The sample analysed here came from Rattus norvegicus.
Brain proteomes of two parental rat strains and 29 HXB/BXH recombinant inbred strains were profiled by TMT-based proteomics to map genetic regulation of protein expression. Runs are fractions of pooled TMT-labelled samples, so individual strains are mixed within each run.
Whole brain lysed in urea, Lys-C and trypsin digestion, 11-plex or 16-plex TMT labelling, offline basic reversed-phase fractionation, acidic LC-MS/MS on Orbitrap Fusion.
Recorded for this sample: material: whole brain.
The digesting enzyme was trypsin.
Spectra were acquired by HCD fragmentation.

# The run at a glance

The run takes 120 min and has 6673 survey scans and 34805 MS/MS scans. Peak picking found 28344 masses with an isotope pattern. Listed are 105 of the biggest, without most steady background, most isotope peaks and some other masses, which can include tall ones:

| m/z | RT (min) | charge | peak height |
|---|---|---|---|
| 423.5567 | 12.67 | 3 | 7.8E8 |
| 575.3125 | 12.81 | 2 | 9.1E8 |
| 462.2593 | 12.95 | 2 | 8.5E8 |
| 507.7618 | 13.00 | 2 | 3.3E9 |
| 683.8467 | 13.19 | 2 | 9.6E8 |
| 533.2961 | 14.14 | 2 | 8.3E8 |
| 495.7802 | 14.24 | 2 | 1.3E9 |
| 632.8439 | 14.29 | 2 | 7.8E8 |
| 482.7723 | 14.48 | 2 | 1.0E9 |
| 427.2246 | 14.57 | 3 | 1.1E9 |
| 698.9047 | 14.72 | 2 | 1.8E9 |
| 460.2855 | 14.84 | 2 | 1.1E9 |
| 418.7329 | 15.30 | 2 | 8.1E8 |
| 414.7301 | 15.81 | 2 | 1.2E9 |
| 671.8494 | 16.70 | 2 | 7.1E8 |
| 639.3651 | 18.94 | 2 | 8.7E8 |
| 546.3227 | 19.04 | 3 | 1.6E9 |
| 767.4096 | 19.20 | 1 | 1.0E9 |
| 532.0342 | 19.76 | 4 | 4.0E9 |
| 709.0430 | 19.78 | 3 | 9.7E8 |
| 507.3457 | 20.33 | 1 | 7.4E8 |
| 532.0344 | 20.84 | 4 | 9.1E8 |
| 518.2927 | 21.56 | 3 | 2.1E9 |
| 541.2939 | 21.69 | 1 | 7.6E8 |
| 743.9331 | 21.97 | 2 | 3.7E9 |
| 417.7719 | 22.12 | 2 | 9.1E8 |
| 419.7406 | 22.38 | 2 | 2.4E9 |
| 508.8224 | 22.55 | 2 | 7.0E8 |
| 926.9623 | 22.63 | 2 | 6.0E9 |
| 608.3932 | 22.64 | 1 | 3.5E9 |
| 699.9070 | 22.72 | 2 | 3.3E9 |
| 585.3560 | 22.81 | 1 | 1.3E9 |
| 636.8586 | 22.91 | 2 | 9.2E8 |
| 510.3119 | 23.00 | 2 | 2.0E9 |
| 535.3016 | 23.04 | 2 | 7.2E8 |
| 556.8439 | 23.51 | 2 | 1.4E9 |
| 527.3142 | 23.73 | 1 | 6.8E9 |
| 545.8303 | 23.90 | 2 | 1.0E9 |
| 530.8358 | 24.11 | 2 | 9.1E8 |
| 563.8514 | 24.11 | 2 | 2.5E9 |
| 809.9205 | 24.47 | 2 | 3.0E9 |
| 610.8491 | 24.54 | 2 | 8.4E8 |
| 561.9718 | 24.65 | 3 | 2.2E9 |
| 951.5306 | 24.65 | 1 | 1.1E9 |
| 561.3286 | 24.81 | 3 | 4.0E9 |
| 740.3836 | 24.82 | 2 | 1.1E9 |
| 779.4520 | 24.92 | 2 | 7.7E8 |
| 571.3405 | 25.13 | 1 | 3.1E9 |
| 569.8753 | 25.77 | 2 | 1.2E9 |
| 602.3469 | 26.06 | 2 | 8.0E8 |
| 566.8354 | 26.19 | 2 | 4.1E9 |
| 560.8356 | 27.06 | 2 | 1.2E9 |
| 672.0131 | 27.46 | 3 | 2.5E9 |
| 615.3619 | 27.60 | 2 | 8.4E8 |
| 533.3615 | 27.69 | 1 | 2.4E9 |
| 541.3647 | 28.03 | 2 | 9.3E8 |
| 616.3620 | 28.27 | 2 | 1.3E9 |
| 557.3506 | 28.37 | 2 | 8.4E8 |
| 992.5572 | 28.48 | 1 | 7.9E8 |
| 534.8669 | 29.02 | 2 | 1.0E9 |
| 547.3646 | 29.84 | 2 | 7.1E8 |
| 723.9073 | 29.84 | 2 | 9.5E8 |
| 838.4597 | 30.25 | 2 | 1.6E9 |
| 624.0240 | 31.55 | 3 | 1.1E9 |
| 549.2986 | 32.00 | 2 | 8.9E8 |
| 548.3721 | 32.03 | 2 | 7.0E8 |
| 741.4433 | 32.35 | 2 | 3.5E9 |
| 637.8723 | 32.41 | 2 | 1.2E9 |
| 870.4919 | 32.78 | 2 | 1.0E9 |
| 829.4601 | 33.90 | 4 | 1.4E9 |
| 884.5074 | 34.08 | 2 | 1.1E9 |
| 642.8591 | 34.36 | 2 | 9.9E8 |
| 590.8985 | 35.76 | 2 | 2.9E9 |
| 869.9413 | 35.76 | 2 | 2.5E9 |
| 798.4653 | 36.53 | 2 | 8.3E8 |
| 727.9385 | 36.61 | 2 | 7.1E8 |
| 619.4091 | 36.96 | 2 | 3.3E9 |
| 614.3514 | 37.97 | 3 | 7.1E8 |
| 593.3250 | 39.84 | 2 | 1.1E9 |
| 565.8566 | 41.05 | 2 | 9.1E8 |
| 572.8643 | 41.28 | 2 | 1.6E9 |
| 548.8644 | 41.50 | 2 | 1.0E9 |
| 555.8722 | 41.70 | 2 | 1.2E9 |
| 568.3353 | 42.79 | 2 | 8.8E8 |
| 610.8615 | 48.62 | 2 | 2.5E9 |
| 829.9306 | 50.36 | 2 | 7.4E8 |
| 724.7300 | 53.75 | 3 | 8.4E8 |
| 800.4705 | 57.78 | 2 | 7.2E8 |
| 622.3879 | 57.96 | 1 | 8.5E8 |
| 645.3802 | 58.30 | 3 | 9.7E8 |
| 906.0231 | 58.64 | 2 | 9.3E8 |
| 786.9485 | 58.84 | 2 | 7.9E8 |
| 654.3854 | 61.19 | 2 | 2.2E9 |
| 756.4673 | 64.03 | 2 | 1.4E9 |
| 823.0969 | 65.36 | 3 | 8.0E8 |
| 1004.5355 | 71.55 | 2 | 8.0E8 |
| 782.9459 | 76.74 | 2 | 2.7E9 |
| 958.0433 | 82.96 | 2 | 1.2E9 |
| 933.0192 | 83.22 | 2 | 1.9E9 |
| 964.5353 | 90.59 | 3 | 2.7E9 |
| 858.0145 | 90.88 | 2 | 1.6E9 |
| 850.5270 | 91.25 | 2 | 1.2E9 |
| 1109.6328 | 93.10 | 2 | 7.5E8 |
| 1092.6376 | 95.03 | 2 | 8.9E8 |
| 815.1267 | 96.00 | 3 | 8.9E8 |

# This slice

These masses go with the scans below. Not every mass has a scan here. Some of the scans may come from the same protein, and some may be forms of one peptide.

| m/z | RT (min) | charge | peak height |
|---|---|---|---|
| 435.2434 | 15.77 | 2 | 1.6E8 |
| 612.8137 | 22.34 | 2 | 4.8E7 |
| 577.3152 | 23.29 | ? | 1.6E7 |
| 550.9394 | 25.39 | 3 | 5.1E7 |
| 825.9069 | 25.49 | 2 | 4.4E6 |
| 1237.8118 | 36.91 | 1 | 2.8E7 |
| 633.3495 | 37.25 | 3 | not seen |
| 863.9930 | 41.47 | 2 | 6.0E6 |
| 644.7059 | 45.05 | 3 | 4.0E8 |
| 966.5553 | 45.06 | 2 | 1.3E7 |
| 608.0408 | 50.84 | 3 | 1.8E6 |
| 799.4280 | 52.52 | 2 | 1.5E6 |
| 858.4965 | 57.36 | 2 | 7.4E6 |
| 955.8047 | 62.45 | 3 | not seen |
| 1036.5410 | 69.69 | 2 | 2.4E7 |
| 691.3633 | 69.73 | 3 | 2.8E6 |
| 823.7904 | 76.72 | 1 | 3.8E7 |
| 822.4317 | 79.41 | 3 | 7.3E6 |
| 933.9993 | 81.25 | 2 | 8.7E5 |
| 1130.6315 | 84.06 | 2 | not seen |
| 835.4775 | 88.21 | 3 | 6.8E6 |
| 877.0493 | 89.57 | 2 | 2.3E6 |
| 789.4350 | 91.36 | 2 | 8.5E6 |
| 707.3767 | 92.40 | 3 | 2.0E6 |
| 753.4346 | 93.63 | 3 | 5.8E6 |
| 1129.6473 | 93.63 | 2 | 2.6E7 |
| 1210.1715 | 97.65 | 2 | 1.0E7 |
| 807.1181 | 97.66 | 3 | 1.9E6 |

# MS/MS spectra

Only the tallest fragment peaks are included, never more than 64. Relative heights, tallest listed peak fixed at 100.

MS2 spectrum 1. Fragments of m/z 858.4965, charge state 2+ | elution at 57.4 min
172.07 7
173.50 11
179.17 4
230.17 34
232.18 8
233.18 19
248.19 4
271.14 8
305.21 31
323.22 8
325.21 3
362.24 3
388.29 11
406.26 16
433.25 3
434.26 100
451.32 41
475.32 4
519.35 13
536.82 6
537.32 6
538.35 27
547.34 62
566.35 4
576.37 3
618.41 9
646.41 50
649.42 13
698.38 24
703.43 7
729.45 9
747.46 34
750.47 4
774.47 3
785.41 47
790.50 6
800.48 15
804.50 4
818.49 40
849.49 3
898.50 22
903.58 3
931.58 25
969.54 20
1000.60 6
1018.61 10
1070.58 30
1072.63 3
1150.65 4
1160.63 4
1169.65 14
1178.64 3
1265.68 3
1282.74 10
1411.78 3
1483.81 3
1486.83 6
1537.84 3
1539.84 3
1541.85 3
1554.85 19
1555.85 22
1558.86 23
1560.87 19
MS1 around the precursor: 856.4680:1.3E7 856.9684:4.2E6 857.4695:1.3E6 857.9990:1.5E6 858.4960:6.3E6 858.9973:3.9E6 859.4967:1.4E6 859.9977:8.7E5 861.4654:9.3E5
Candidate: (tmtpro)-EIVTALSC(cam)SK(tmtpro) 0.99
Peak labels: b1 (434.26) | b2 (547.34) | b3 (646.41) | y4 (785.41) | y1 (451.32) | b5 (818.49) | b4 (747.46) | whole tag (305.21) | y7 (1070.58) | y2 (538.35) | b6 (931.58) | y3 (698.38) | y5 (898.50) | y6 (969.54) | a1 (406.26) | b5-H2O (800.48) | y8 (1169.65) | a2 (519.35) | y9 (1282.74) | b7 (1018.61) | a3 (618.41) | b4-H2O (729.45) | a5 (790.50) | b7-H2O (1000.60) | a8 (1150.65) | b8-H2O (1160.63) | a6 (903.58) | b9 (1265.68) | precursor-H2O^2 (849.49) | b8 (1178.64)

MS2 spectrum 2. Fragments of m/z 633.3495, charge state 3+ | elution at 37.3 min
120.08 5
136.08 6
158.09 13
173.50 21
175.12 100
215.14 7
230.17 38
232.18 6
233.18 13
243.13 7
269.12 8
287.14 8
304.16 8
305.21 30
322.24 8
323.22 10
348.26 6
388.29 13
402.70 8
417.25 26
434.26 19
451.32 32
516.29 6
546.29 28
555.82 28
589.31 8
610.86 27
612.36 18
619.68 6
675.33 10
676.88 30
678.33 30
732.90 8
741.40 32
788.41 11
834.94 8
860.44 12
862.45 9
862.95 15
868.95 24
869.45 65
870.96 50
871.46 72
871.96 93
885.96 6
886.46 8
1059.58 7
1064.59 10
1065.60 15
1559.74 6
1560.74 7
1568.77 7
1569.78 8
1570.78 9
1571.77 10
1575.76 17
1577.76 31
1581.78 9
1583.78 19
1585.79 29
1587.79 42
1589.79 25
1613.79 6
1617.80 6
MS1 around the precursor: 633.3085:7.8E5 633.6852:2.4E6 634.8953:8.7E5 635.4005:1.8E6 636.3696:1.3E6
Candidate: (tmtpro)-EEDK(tmtpro)IEEIER 0.99
Peak labels: y1 (175.12) | b7^2 (741.40) | whole tag (305.21) | b3 (678.33) | b6^2 (676.88) | y4 (546.29) | b4^2 (555.82) | y7^2 (610.86) | y3 (417.25) | b1 (434.26) | b5^2 (612.36) | y1-NH3 (158.09) | y6 (788.41) | y5 (675.33) | y9^2 (732.90) | y2 (304.16) | y2-NH3 (287.14)

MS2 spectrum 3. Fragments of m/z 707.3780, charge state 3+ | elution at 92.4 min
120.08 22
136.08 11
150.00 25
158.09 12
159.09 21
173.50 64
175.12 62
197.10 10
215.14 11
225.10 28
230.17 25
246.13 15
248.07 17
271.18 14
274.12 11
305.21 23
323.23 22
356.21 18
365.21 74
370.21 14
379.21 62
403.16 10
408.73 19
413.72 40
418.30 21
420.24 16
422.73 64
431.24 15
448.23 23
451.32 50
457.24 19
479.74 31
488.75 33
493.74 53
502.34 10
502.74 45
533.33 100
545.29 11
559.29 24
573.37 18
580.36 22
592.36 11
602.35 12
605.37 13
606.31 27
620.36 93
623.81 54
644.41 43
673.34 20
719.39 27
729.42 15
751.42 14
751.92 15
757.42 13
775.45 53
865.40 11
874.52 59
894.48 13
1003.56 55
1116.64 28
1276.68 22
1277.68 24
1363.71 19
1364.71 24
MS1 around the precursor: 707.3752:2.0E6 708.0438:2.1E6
Candidate: (tmtpro)-LDSHSC(cam)LEVMAATLLR 0.99
Peak labels: b2 (533.33) | b3 (620.36) | b5^2 (422.73) | b4^2 (379.21) | y1 (175.12) | y8 (874.52) | y9 (1003.56) | b8^2 (623.81) | y7 (775.45) | b6-H2O^2 (493.74) | b6^2 (502.74) | y6 (644.41) | b5-H2O^2 (413.72) | y10 (1116.64) | internal-SH (225.10) | b7^2 (559.29) | y11 13C (1277.68) | y12 13C (1364.71) | whole tag (305.21) | y11 (1276.68) | b1 (418.30) | b9^2 (673.34) | y12 (1363.71) | y5 (573.37) | internal-SC(cam) (248.07) | internal-C(cam)L-CO (246.13) | a4 (729.42) | b4-H2O^2 (370.21) | y2-NH3 (271.18) | b4 (757.42) | b3-H2O (602.35) | y1-NH3 (158.09) | internal-C(cam)L (274.12) | a3 (592.36) | internal-TL (215.14) | y4 (502.34) | internal-C(cam)LE (403.16) | internal-SH-CO (197.10)

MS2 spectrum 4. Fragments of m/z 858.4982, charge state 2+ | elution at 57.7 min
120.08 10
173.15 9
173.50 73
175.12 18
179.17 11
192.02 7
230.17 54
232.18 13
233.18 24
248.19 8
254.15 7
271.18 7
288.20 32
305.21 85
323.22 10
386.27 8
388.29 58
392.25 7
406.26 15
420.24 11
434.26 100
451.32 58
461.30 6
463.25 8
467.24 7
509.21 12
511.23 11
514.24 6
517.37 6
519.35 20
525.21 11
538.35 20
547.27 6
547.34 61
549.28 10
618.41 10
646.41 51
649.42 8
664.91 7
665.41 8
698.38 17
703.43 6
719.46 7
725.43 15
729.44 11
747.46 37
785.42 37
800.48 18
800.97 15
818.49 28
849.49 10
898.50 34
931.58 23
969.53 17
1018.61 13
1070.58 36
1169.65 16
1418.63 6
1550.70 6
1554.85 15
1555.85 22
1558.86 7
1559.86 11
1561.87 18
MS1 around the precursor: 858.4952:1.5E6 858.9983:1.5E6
Same precursor as scan 1 and at about the same time. The peaks in common include that scan's y1, y2, y3, y4, y5, y6, y7 and y8.
Candidate: (tmtpro)-EIVTALSC(cam)SK(tmtpro) 0.99
Peak labels: b1 (434.26) | whole tag (305.21) | b2 (547.34) | y1 (451.32) | b3 (646.41) | y4 (785.42) | b4 (747.46) | y7 (1070.58) | y5 (898.50) | b5 (818.49) | b6 (931.58) | y2 (538.35) | a2 (519.35) | b5-H2O (800.48) | y6 (969.53) | y3 (698.38) | y8 (1169.65) | a1 (406.26) | b7 (1018.61) | b4-H2O (729.44) | precursor-H2O^2 (849.49) | a3 (618.41) | a4 (719.46)

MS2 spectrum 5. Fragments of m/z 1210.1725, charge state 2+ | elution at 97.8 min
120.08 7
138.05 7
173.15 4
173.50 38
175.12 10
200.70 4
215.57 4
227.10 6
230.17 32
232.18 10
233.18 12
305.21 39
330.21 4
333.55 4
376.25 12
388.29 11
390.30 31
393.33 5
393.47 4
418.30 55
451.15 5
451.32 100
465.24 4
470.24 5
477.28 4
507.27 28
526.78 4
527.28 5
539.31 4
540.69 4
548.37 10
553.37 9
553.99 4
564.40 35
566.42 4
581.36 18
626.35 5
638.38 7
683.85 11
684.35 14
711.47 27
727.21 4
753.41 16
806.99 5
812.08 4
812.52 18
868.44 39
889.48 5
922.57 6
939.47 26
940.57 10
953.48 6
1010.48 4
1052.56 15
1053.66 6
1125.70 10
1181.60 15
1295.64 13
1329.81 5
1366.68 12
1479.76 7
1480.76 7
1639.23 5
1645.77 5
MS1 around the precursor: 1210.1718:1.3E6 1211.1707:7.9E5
Candidate: (tmtpro)-LYGDDALENALQTFIK(tmtpro) 0.99
Peak labels: y1 (451.32) | b1 (418.30) | b5 (868.44) | whole tag (305.21) | y2 (564.40) | a1 (390.30) | y3 (711.47) | b6 (939.47) | y4 (812.52) | b2 (581.36) | b4 (753.41) | b7 (1052.56) | b8 (1181.60) | b9 (1295.64) | b10 (1366.68) | y5 (940.57) | a2 (553.37) | b11 13C (1480.76) | b3 (638.38) | b11 (1479.76) | Imm-F (120.08) | y5-H2O (922.57) | y6 (1053.66) | internal-YGDD (451.15)

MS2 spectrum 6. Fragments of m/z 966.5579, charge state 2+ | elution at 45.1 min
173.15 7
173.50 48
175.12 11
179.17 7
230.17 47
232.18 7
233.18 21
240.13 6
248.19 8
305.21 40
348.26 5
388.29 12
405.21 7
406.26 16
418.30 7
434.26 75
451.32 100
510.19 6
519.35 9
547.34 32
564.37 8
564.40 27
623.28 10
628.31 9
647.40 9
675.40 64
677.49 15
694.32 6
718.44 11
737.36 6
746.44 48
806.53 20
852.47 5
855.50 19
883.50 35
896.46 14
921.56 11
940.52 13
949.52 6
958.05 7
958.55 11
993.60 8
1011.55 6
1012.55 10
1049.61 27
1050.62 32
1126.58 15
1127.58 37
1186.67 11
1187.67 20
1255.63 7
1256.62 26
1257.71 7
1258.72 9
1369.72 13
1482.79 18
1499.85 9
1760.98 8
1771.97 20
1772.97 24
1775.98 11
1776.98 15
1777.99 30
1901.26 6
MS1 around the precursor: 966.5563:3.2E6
Candidate: (tmtpro)-ELQAHGADELLK(tmtpro) 0.99
Peak labels: y1 (451.32) | b1 (434.26) | b3 (675.40) | b4 (746.44) | whole tag (305.21) | b5 (883.50) | y7 13C (1050.62) | b2 (547.34) | y7 (1049.61) | y2 (564.40) | y4 (806.53) | a5 (855.50) | a1 (406.26) | b8 (1126.58) | y3 (677.49) | b6 (940.52) | y5 (921.56) | precursor-NH3^2 13C (958.55) | a4 (718.44) | y8 (1186.67) | y9 13C (1258.72) | a2 (519.35) | a3 (647.40) | b9^2 (628.31) | b9 (1255.63) | precursor-NH3^2 (958.05) | y9 (1257.71) | b7 (1011.55)

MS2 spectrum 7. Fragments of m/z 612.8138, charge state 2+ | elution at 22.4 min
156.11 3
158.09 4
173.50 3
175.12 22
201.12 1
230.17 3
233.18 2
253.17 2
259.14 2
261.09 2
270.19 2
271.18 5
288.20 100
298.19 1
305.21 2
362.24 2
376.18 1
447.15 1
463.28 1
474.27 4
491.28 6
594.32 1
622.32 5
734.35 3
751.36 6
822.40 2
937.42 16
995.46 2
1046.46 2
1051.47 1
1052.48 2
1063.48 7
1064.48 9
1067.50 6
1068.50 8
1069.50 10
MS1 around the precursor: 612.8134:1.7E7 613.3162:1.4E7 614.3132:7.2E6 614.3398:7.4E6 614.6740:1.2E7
Candidate: (tmtpro)-GEMEADIR 0.99
Peak labels: y2 (288.20) | y1 (175.12) | b6 (937.42) | b2 (491.28) | b4 (751.36) | b3 (622.32) | y2-NH3 (271.18) | y1-NH3 (158.09) | y4 (474.27) | y6 (734.35) | b1 (362.24) | b5 (822.40) | whole tag (305.21) | y2-H2O (270.19) | internal-EM (261.09) | internal-MEAD (447.15) | a3 (594.32) | a2 (463.28)

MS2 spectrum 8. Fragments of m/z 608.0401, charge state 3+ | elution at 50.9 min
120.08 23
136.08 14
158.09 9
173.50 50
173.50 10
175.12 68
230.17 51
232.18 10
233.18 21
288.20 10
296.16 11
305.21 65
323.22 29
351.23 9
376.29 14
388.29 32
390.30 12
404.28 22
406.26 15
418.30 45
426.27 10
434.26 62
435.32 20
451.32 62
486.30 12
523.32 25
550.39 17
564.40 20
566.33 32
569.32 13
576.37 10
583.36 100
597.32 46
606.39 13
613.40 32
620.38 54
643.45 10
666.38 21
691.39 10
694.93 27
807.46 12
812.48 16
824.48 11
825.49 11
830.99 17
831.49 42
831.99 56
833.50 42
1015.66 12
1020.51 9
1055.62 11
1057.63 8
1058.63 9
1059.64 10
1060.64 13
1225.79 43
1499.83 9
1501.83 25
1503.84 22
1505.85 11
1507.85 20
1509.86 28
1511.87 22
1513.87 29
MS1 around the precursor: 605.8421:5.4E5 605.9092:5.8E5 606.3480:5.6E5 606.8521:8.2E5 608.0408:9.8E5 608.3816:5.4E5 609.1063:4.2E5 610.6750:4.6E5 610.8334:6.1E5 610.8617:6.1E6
Candidate: (tmtpro)-EYPLK(tmtpro)PPTLR 0.99
Peak labels: y5 (583.36) | y1 (175.12) | whole tag (305.21) | b1 (434.26) | b5^2 (620.38) | b2 (597.32) | y8 (1225.79) | y8^2 (613.40) | y5-NH3 (566.33) | y9^2 (694.93) | a3 (666.38) | a1 (406.26) | Imm-Y (136.08) | a2 (569.32) | y6 (1015.66) | b4 (807.46) | y4 (486.30) | internal-PPT (296.16) | y2 (288.20) | internal-PLK(tmtpro) (643.45) | y1-NH3 (158.09)

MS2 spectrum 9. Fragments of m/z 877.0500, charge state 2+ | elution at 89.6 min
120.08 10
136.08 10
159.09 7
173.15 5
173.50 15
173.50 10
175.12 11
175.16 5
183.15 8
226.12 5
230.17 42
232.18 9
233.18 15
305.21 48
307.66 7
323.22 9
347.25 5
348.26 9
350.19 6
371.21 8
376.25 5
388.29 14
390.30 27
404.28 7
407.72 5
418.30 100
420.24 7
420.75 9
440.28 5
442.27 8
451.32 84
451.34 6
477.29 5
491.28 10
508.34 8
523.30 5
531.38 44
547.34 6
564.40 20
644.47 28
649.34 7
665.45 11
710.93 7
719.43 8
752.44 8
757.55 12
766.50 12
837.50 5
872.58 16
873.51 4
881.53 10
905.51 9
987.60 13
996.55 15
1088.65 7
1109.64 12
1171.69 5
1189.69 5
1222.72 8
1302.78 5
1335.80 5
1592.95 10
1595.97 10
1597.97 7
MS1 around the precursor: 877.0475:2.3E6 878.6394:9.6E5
Candidate: (tmtpro)-IIILDDTTLK(tmtpro) 0.99
Peak labels: b1 (418.30) | y1 (451.32) | whole tag (305.21) | b2 (531.38) | b3 (644.47) | a1 (390.30) | y2 (564.40) | b5 (872.58) | y6 (996.55) | b6 (987.60) | y4 (766.50) | y7 (1109.64) | b4 (757.55) | y3 (665.45) | y5 (881.53) | y8 (1222.72) | b7 (1088.65) | b8 (1189.69) | y9 (1335.80) | b9 (1302.78) | b8-H2O (1171.69)

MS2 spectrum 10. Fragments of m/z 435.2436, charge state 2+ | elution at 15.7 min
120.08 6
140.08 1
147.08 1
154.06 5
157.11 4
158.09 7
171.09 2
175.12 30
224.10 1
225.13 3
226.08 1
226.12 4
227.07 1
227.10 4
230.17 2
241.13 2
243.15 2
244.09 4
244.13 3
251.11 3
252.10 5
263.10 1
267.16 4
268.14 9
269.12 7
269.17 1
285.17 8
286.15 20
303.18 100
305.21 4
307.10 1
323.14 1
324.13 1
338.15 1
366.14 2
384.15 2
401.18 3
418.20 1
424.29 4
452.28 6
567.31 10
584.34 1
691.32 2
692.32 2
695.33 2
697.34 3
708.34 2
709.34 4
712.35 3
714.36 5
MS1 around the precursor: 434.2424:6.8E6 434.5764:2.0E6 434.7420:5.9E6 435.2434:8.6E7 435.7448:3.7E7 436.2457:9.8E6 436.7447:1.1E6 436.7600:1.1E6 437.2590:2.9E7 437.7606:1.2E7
Candidate: no peptide assigned

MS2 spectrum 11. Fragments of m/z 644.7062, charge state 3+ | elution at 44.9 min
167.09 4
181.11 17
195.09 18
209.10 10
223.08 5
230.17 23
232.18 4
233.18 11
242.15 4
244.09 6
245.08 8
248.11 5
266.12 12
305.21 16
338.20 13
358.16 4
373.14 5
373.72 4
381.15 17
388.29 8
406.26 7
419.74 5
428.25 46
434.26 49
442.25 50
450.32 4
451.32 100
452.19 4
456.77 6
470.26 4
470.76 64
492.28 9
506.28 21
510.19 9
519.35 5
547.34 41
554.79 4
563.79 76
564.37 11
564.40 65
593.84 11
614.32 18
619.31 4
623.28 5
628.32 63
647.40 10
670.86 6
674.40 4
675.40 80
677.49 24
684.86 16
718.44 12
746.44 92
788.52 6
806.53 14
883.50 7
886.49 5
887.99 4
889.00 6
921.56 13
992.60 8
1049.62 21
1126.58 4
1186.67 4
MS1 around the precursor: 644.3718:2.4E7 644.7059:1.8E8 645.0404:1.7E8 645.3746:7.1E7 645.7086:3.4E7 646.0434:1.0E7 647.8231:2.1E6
The same neutral mass as scan 6, at another charge and at about the same time. Recurring here: scan 6's b9^2, y1, y2, y3, y4, y5, y7 and y8.
Candidate: (tmtpro)-ELQAHGADELLK(tmtpro) 0.99
Peak labels: y1 (451.32) | b4 (746.44) | b3 (675.40) | b8^2 (563.79) | y2 (564.40) | b6^2 (470.76) | b9^2 (628.32) | b5^2 (442.25) | b1 (434.26) | b2 (547.34) | y3 (677.49) | b7^2 (506.28) | y7 (1049.62) | internal-HG (195.09) | internal-HGAD (381.15) | internal-AH-CO (181.11) | whole tag (305.21) | b10^2 (684.86) | y4 (806.53) | y5 (921.56) | a4 (718.44) | internal-AHG (266.12) | y8^2 (593.84) | internal-AH (209.10) | a3 (647.40) | internal-DE (245.08) | y6 (992.60) | b5 (883.50) | a1 (406.26) | y4-H2O (788.52) | internal-GAD (244.09) | internal-GADE (373.14) | a2 (519.35) | internal-DEL (358.16) | y8 (1186.67) | internal-LQ (242.15) | b8-H2O^2 (554.79) | b9-H2O^2 (619.31) | internal-HG-CO (167.09) | b8 (1126.58)

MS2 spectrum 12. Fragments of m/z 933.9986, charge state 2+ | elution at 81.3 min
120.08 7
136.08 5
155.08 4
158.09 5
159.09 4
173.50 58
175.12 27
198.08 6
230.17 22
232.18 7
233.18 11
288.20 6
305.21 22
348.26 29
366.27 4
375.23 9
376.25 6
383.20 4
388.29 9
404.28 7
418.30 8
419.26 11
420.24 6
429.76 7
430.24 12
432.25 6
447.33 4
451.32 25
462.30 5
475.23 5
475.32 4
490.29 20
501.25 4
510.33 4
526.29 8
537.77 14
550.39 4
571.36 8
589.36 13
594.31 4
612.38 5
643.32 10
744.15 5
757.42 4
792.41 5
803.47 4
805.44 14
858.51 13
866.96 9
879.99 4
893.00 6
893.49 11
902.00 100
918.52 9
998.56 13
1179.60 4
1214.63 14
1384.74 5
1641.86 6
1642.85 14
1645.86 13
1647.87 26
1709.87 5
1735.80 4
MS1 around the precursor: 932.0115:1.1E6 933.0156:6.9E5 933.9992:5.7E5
Candidate: (tmtpro)-NAVSELQGELM(ox)SIR 0.99
Peak labels: precursor-CH4SO^2 (902.00) | y1 (175.12) | whole tag (305.21) | b2 (490.29) | b5 (805.44) | b9-H2O (1214.63) | b3 (589.36) | y9-CH4SO (998.56) | b1 (419.26) | b6 (918.52) | y3 (375.23) | b3-H2O (571.36) | y2 (288.20) | a2 (462.30) | y13-CH4SO (1384.74) | y1-NH3 (158.09) | y7-CH4SO (757.42)

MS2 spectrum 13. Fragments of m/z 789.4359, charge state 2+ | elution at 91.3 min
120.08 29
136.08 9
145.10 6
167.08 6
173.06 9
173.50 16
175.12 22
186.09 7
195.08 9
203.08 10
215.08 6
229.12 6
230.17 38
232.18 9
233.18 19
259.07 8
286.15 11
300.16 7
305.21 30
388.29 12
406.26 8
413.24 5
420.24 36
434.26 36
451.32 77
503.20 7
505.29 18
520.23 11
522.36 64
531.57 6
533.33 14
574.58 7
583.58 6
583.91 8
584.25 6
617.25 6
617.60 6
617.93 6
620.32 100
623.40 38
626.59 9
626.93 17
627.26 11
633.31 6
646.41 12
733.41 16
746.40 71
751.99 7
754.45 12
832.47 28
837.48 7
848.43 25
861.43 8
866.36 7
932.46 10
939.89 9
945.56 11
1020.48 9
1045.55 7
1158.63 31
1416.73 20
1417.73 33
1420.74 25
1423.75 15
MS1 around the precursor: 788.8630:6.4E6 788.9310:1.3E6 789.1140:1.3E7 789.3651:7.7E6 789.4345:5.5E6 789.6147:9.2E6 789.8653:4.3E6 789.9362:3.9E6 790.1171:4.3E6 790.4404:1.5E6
Candidate: (tmtpro)-DLLADLIGC(cam)QR 0.99
Peak labels: y6 (746.40) | b1 (420.24) | y10 (1158.63) | whole tag (305.21) | b5 (832.47) | y1 (175.12) | b2 (533.33) | b3 (646.41) | b6 (945.56) | y4 (520.23) | y2-NH3 (286.15) | y8 (932.46) | y7 (861.43) | y4-NH3 (503.20) | y9 (1045.55) | internal-LAD (300.16) | y5 (633.31) | internal-LLAD (413.24)

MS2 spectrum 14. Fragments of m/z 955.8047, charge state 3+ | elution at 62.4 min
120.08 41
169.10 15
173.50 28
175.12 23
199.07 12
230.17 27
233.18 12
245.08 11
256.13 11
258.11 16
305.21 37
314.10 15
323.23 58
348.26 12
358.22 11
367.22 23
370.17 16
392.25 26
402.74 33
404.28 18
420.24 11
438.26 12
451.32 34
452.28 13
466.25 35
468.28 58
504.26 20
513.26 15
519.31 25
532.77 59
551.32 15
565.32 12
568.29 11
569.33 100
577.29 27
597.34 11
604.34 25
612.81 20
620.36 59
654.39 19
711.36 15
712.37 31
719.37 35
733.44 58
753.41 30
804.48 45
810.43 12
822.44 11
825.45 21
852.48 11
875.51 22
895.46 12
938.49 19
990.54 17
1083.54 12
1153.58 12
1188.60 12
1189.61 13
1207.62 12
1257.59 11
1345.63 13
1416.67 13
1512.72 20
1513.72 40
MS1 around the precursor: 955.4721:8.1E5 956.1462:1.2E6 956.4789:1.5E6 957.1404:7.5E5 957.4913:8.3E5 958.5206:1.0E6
Candidate: (tmtpro)-VDTIAADESFPASSSSSSWAVGPHR 0.99
Peak labels: b3 (620.36) | b4 (733.44) | b5 (804.48) | Imm-F (120.08) | whole tag (305.21) | y4 (466.25) | b2 (519.31) | y1 (175.12) | b6 (875.51) | y15 (1512.72) | b1 (404.28) | b7 (990.54) | internal-AAD (258.11) | b9-H2O 13C (1189.61) | b9-H2O (1188.60) | y10 (1083.54) | y5 (565.32) | internal-PAS (256.13) | y7 (822.44) | y12 (1257.59)

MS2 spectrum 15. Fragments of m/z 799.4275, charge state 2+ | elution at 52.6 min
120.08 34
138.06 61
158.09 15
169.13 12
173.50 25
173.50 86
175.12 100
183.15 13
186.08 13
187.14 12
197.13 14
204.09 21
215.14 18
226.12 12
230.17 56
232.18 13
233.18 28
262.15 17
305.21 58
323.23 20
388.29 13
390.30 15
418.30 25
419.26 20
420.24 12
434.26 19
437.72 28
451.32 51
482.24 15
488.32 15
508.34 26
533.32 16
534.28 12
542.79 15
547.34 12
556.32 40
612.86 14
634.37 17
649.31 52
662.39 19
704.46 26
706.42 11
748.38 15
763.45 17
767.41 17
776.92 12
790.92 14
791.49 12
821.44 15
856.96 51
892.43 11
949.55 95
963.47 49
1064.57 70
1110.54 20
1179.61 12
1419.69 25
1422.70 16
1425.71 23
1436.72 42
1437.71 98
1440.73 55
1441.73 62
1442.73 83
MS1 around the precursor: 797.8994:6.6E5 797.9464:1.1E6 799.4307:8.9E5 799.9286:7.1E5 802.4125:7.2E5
Candidate: (tmtpro)-NDDVSGAFVTLR 0.99
Peak labels: y1 (175.12) | y9 (949.55) | y10 (1064.57) | whole tag (305.21) | b3 (649.31) | b7 (963.47) | Imm-F (120.08) | b8 (1110.54) | b1 (419.26) | y7 (763.45) | y1-NH3 (158.09) | y4 (488.32) | b4 (748.38) | precursor-NH3^2 (790.92) | b2 (534.28) | y11 (1179.61) | y6 (706.42) | b6 (892.43)

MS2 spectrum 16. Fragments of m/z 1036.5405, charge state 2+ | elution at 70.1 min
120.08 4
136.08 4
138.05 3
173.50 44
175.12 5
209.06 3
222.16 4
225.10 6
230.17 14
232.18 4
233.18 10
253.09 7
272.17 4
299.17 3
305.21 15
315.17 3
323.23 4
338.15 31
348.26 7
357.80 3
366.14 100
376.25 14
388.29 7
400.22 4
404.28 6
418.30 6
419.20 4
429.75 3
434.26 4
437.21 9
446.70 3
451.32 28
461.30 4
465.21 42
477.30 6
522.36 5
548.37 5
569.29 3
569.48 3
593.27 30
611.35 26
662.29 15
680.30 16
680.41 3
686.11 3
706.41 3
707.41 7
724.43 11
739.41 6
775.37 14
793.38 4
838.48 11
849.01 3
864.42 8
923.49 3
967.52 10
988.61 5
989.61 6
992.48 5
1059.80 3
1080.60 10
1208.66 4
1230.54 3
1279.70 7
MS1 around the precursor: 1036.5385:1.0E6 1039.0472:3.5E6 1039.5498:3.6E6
Candidate: (ac)-ADHVQSLAQLENLC(cam)K(tmtpro) 0.99
Peak labels: b3 (366.14) | b4 (465.21) | a3 (338.15) | b5 (593.27) | y1 (451.32) | y2 (611.35) | b6 (680.30) | b6-H2O (662.29) | whole tag (305.21) | b7-H2O (775.37) | y3 (724.43) | y4 (838.48) | y6 (1080.60) | y5 (967.52) | a4 (437.21) | b8 (864.42) | internal-DH (253.09) | y3-NH3 (707.41) | y8 (1279.70) | internal-DH-CO (225.10) | b9 (992.48) | y7 (1208.66) | b7 (793.38) | internal-QSLA (400.22) | internal-VQS (315.17)

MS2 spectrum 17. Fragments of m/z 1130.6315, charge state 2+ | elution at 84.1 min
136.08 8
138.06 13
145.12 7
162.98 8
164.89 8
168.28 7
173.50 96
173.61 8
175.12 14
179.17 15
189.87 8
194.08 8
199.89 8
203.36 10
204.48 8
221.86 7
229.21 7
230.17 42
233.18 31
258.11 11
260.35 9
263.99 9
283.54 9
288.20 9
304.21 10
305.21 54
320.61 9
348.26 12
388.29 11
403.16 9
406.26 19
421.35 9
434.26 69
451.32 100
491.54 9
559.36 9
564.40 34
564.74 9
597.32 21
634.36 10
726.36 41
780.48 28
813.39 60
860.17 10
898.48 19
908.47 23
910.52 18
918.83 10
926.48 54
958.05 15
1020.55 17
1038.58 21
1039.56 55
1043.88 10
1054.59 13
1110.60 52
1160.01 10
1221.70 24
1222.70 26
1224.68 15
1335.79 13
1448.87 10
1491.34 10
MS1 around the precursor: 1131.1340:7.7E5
Candidate: (tmtpro)-EYESIIAIQESELK(tmtpro) 0.99
Peak labels: y1 (451.32) | b1 (434.26) | b4 (813.39) | b6 (1039.56) | whole tag (305.21) | b5 (926.48) | b7 (1110.60) | b3 (726.36) | y2 (564.40) | y4 (780.48) | y8 13C (1222.70) | y8 (1221.70) | b5-H2O (908.47) | b2 (597.32) | a5 (898.48) | a1 (406.26) | y6-NH3 (1020.55) | internal-QE (258.11) | Imm-Y (136.08)

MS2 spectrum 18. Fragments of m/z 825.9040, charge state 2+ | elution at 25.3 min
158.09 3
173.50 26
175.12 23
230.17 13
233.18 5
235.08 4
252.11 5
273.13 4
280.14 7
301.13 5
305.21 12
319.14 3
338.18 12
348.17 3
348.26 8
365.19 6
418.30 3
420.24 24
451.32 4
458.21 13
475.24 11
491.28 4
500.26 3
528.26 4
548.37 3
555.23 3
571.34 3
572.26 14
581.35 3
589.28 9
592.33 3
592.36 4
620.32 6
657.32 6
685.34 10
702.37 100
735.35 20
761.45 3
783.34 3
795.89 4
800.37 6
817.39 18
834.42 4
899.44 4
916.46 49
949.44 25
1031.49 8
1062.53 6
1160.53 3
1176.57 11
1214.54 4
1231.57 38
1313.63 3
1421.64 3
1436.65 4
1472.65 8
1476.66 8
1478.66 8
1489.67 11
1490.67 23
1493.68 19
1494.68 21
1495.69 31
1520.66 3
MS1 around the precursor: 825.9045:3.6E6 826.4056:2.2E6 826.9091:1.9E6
Candidate: (tmtpro)-DAEDVDLNHYR 0.99
Peak labels: y5 (702.37) | y7 (916.46) | y10 (1231.57) | b6 (949.44) | b1 (420.24) | y1 (175.12) | b4 (735.35) | y6 (817.39) | y4-NH3 (572.26) | y3-NH3 (458.21) | y2 (338.18) | whole tag (305.21) | y3 (475.24) | b8 (1176.57) | y5-NH3 (685.34) | y4 (589.28) | y8 (1031.49) | internal-LNH (365.19) | b3 (620.32) | b9^2 (657.32) | y6-NH3 (800.37) | b7 (1062.53) | internal-NH (252.11) | internal-HY (301.13) | b2 (491.28) | y7-NH3 (899.44) | y10-NH3 (1214.54) | b5 (834.42) | internal-LNHY (528.26) | internal-HY-CO (273.13) | a3 (592.33) | y9 (1160.53) | b9 (1313.63) | y1-NH3 (158.09)

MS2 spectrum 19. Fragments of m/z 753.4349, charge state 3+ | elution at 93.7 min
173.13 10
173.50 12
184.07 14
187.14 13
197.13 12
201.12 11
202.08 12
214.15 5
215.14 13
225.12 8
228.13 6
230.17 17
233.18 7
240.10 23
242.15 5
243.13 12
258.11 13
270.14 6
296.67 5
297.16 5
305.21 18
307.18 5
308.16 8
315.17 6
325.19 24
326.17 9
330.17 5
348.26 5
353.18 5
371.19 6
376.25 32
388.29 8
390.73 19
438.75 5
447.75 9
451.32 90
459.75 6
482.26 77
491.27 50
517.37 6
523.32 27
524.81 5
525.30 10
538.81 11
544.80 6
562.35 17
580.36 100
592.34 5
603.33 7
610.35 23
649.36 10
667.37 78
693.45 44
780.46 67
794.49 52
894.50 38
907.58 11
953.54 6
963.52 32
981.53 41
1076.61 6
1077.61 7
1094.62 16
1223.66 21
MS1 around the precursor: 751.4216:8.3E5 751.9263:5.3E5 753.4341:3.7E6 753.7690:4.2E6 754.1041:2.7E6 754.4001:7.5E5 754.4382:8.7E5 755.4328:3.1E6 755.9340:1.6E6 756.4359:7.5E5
Candidate: (tmtpro)-AFSGLNSLEQLTLEK(tmtpro) 0.99
Peak labels: y2 (580.36) | y1 (451.32) | b4 (667.37) | b5 (780.46) | y4 (794.49) | y3 (693.45) | b7 (981.53) | b6 (894.50) | b1 (376.25) | b7-H2O (963.52) | b2 (523.32) | b3 (610.35) | internal-EQ-H2O (240.10) | b9 (1223.66) | whole tag (305.21) | y2-H2O (562.35) | b8 (1094.62) | internal-NS-H2O (184.07) | internal-LT (215.14) | internal-EQ (258.11) | internal-LT-CO (187.14) | internal-LE (243.13) | internal-NS (202.08) | internal-LT-H2O (197.13) | internal-SL (201.12) | y5 (907.58) | b4-H2O (649.36) | internal-SL-CO (173.13) | internal-LE-H2O (225.12) | b8-H2O 13C (1077.61) | internal-LEQ (371.19) | b8-H2O (1076.61) | internal-LN (228.13) | internal-LNS (315.17) | a7 (953.54) | internal-LEQ-H2O (353.18) | a1 (348.26) | internal-QL-CO (214.15) | internal-QL (242.15) | internal-LNS-H2O (297.16) | b3-H2O (592.34) | internal-SLE (330.17)

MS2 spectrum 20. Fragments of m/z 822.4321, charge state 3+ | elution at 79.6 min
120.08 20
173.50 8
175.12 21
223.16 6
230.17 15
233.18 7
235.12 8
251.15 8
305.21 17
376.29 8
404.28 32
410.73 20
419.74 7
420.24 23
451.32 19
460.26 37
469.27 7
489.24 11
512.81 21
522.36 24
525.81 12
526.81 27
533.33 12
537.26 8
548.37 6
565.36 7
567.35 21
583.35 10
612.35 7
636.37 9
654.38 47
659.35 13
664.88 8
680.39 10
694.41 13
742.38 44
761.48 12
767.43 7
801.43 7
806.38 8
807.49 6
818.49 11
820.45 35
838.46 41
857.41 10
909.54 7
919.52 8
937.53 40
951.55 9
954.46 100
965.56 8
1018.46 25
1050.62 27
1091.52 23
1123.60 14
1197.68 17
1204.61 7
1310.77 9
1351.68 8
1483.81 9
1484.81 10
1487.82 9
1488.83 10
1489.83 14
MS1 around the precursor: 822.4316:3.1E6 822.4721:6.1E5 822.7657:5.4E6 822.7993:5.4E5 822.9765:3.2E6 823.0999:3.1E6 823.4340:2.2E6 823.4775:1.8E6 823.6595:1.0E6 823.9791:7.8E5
Candidate: (tmtpro)-VYSPSVLFLHPDM(ox)GIGGAER 0.99
Peak labels: y10-CH4SO (954.46) | b3 (654.38) | y8-CH4SO (742.38) | b5 (838.46) | b6 (937.53) | b5-H2O (820.45) | b1 (404.28) | b7 (1050.62) | y10 (1018.46) | y11-CH4SO (1091.52) | y1 (175.12) | b2 (567.35) | Imm-F (120.08) | whole tag (305.21) | b8 (1197.68) | y7 (659.35) | y5 (489.24) | y9-CH4SO (857.41) | b3-H2O (636.37) | b9 (1310.77) | a1 (376.29) | b6-H2O (919.52) | y8 (806.38) | y13-CH4SO (1351.68) | a6 (909.54) | y12-CH4SO (1204.61)

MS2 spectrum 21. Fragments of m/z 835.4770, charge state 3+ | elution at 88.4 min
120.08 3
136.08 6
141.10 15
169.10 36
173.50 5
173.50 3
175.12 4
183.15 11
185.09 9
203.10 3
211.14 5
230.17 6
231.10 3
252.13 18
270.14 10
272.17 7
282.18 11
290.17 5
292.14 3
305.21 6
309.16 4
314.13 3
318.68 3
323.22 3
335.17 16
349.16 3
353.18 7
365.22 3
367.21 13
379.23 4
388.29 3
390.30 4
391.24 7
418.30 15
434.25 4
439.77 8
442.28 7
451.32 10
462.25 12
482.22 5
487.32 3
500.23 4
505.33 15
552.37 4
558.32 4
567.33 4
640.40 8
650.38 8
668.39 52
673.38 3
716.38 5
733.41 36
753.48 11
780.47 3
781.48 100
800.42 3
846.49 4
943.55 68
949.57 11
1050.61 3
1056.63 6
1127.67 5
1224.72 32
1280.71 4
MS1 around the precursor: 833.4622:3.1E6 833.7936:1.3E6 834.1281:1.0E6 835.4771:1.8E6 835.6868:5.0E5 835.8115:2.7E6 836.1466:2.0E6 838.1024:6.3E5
Candidate: (tmtpro)-LSYLPATTEPALPIPGHGLPR 0.99
Peak labels: b4 (781.48) | y9 (943.55) | b3 (668.39) | y7 (733.41) | internal-PA (169.10) | y12 (1224.72) | internal-PAT-H2O (252.13) | internal-PA-CO (141.10) | b2 (505.33) | b1 (418.30) | y7^2 (367.21) | internal-PGHGL (462.25) | internal-LP-CO (183.15) | a4 (753.48) | internal-LPA (282.18) | b6 (949.57) | internal-PAT (270.14) | internal-TT-H2O (185.09) | b3-H2O (650.38) | a3 (640.40) | y4 (442.28) | y2 (272.17) | whole tag (305.21) | y10 (1056.63) | Imm-Y (136.08) | y7-NH3 (716.38) | internal-LP (211.14) | y11 (1127.67) | y5^2 (290.17) | y8 (846.49) | y1 (175.12) | internal-PALP (379.23) | b9 (1280.71) | a1 (390.30) | internal-PATTE (500.23) | internal-PGHG (349.16) | b2-H2O (487.32) | y6^2 (318.68) | internal-PGH (292.14) | internal-TT (203.10) | internal-TE (231.10) | internal-PIPG (365.22) | b7 (1050.61)

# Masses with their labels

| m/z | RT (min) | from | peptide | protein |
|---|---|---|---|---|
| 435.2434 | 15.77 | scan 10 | unassigned | - |
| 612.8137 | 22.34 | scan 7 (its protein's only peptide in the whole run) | (tmtpro)-GEMEADIR | Mpp2 (rests on one peptide) |
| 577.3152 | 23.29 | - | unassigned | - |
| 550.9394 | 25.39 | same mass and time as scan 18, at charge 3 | (tmtpro)-DAEDVDLNHYR | Ppp1r7 |
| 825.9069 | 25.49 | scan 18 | (tmtpro)-DAEDVDLNHYR | Ppp1r7 |
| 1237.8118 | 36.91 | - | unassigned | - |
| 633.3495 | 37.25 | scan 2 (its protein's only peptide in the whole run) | (tmtpro)-EEDK(tmtpro)IEEIER | Chd3 (rests on one peptide) |
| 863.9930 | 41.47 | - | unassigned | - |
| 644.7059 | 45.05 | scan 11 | (tmtpro)-ELQAHGADELLK(tmtpro) | Arpc2 |
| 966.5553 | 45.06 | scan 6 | (tmtpro)-ELQAHGADELLK(tmtpro) | Arpc2 |
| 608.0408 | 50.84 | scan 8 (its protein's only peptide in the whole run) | (tmtpro)-EYPLK(tmtpro)PPTLR | Ube2l6 (rests on one peptide) |
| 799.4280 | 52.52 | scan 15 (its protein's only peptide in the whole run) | (tmtpro)-NDDVSGAFVTLR | Kcnd1 (rests on one peptide) |
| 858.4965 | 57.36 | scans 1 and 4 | (tmtpro)-EIVTALSC(cam)SK(tmtpro) | Sarm1 |
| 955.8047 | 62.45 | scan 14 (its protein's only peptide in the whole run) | (tmtpro)-VDTIAADESFPASSSSSSWAVGPHR | Ephb6 (rests on one peptide) |
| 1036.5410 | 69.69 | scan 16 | (ac)-ADHVQSLAQLENLC(cam)K(tmtpro) | Xpo7 |
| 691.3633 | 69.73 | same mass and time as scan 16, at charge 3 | (ac)-ADHVQSLAQLENLC(cam)K(tmtpro) | Xpo7 |
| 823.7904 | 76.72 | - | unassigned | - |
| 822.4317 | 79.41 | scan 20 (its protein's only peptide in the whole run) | (tmtpro)-VYSPSVLFLHPDM(ox)GIGGAER | Alg2 (rests on one peptide) |
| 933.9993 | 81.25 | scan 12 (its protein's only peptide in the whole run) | (tmtpro)-NAVSELQGELM(ox)SIR | Evi5 (rests on one peptide) |
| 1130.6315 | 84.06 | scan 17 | (tmtpro)-EYESIIAIQESELK(tmtpro) | Nucb2 |
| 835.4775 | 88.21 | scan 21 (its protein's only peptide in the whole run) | (tmtpro)-LSYLPATTEPALPIPGHGLPR | Sphk2 (rests on one peptide) |
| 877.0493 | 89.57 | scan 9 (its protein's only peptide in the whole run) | (tmtpro)-IIILDDTTLK(tmtpro) | Rab7b (rests on one peptide) |
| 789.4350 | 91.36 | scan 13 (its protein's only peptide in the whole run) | (tmtpro)-DLLADLIGC(cam)QR | Prp4k (rests on one peptide) |
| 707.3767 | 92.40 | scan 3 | (tmtpro)-LDSHSC(cam)LEVMAATLLR | Rnpep |
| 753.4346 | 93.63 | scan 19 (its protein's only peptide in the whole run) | (tmtpro)-AFSGLNSLEQLTLEK(tmtpro) | Lingo1 (rests on one peptide) |
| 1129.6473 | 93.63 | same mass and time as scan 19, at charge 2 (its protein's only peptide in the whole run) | (tmtpro)-AFSGLNSLEQLTLEK(tmtpro) | Lingo1 (rests on one peptide) |
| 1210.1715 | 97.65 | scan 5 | (tmtpro)-LYGDDALENALQTFIK(tmtpro) | Xpo7 |
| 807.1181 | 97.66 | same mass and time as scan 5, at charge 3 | (tmtpro)-LYGDDALENALQTFIK(tmtpro) | Xpo7 |

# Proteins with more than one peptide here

- Scans 5 and 16: 2 peptides of Exportin 7 (Xpo7, A0A0G2JWA3). These scans cover residues 2-16 and 856-871 of its 1088 residues.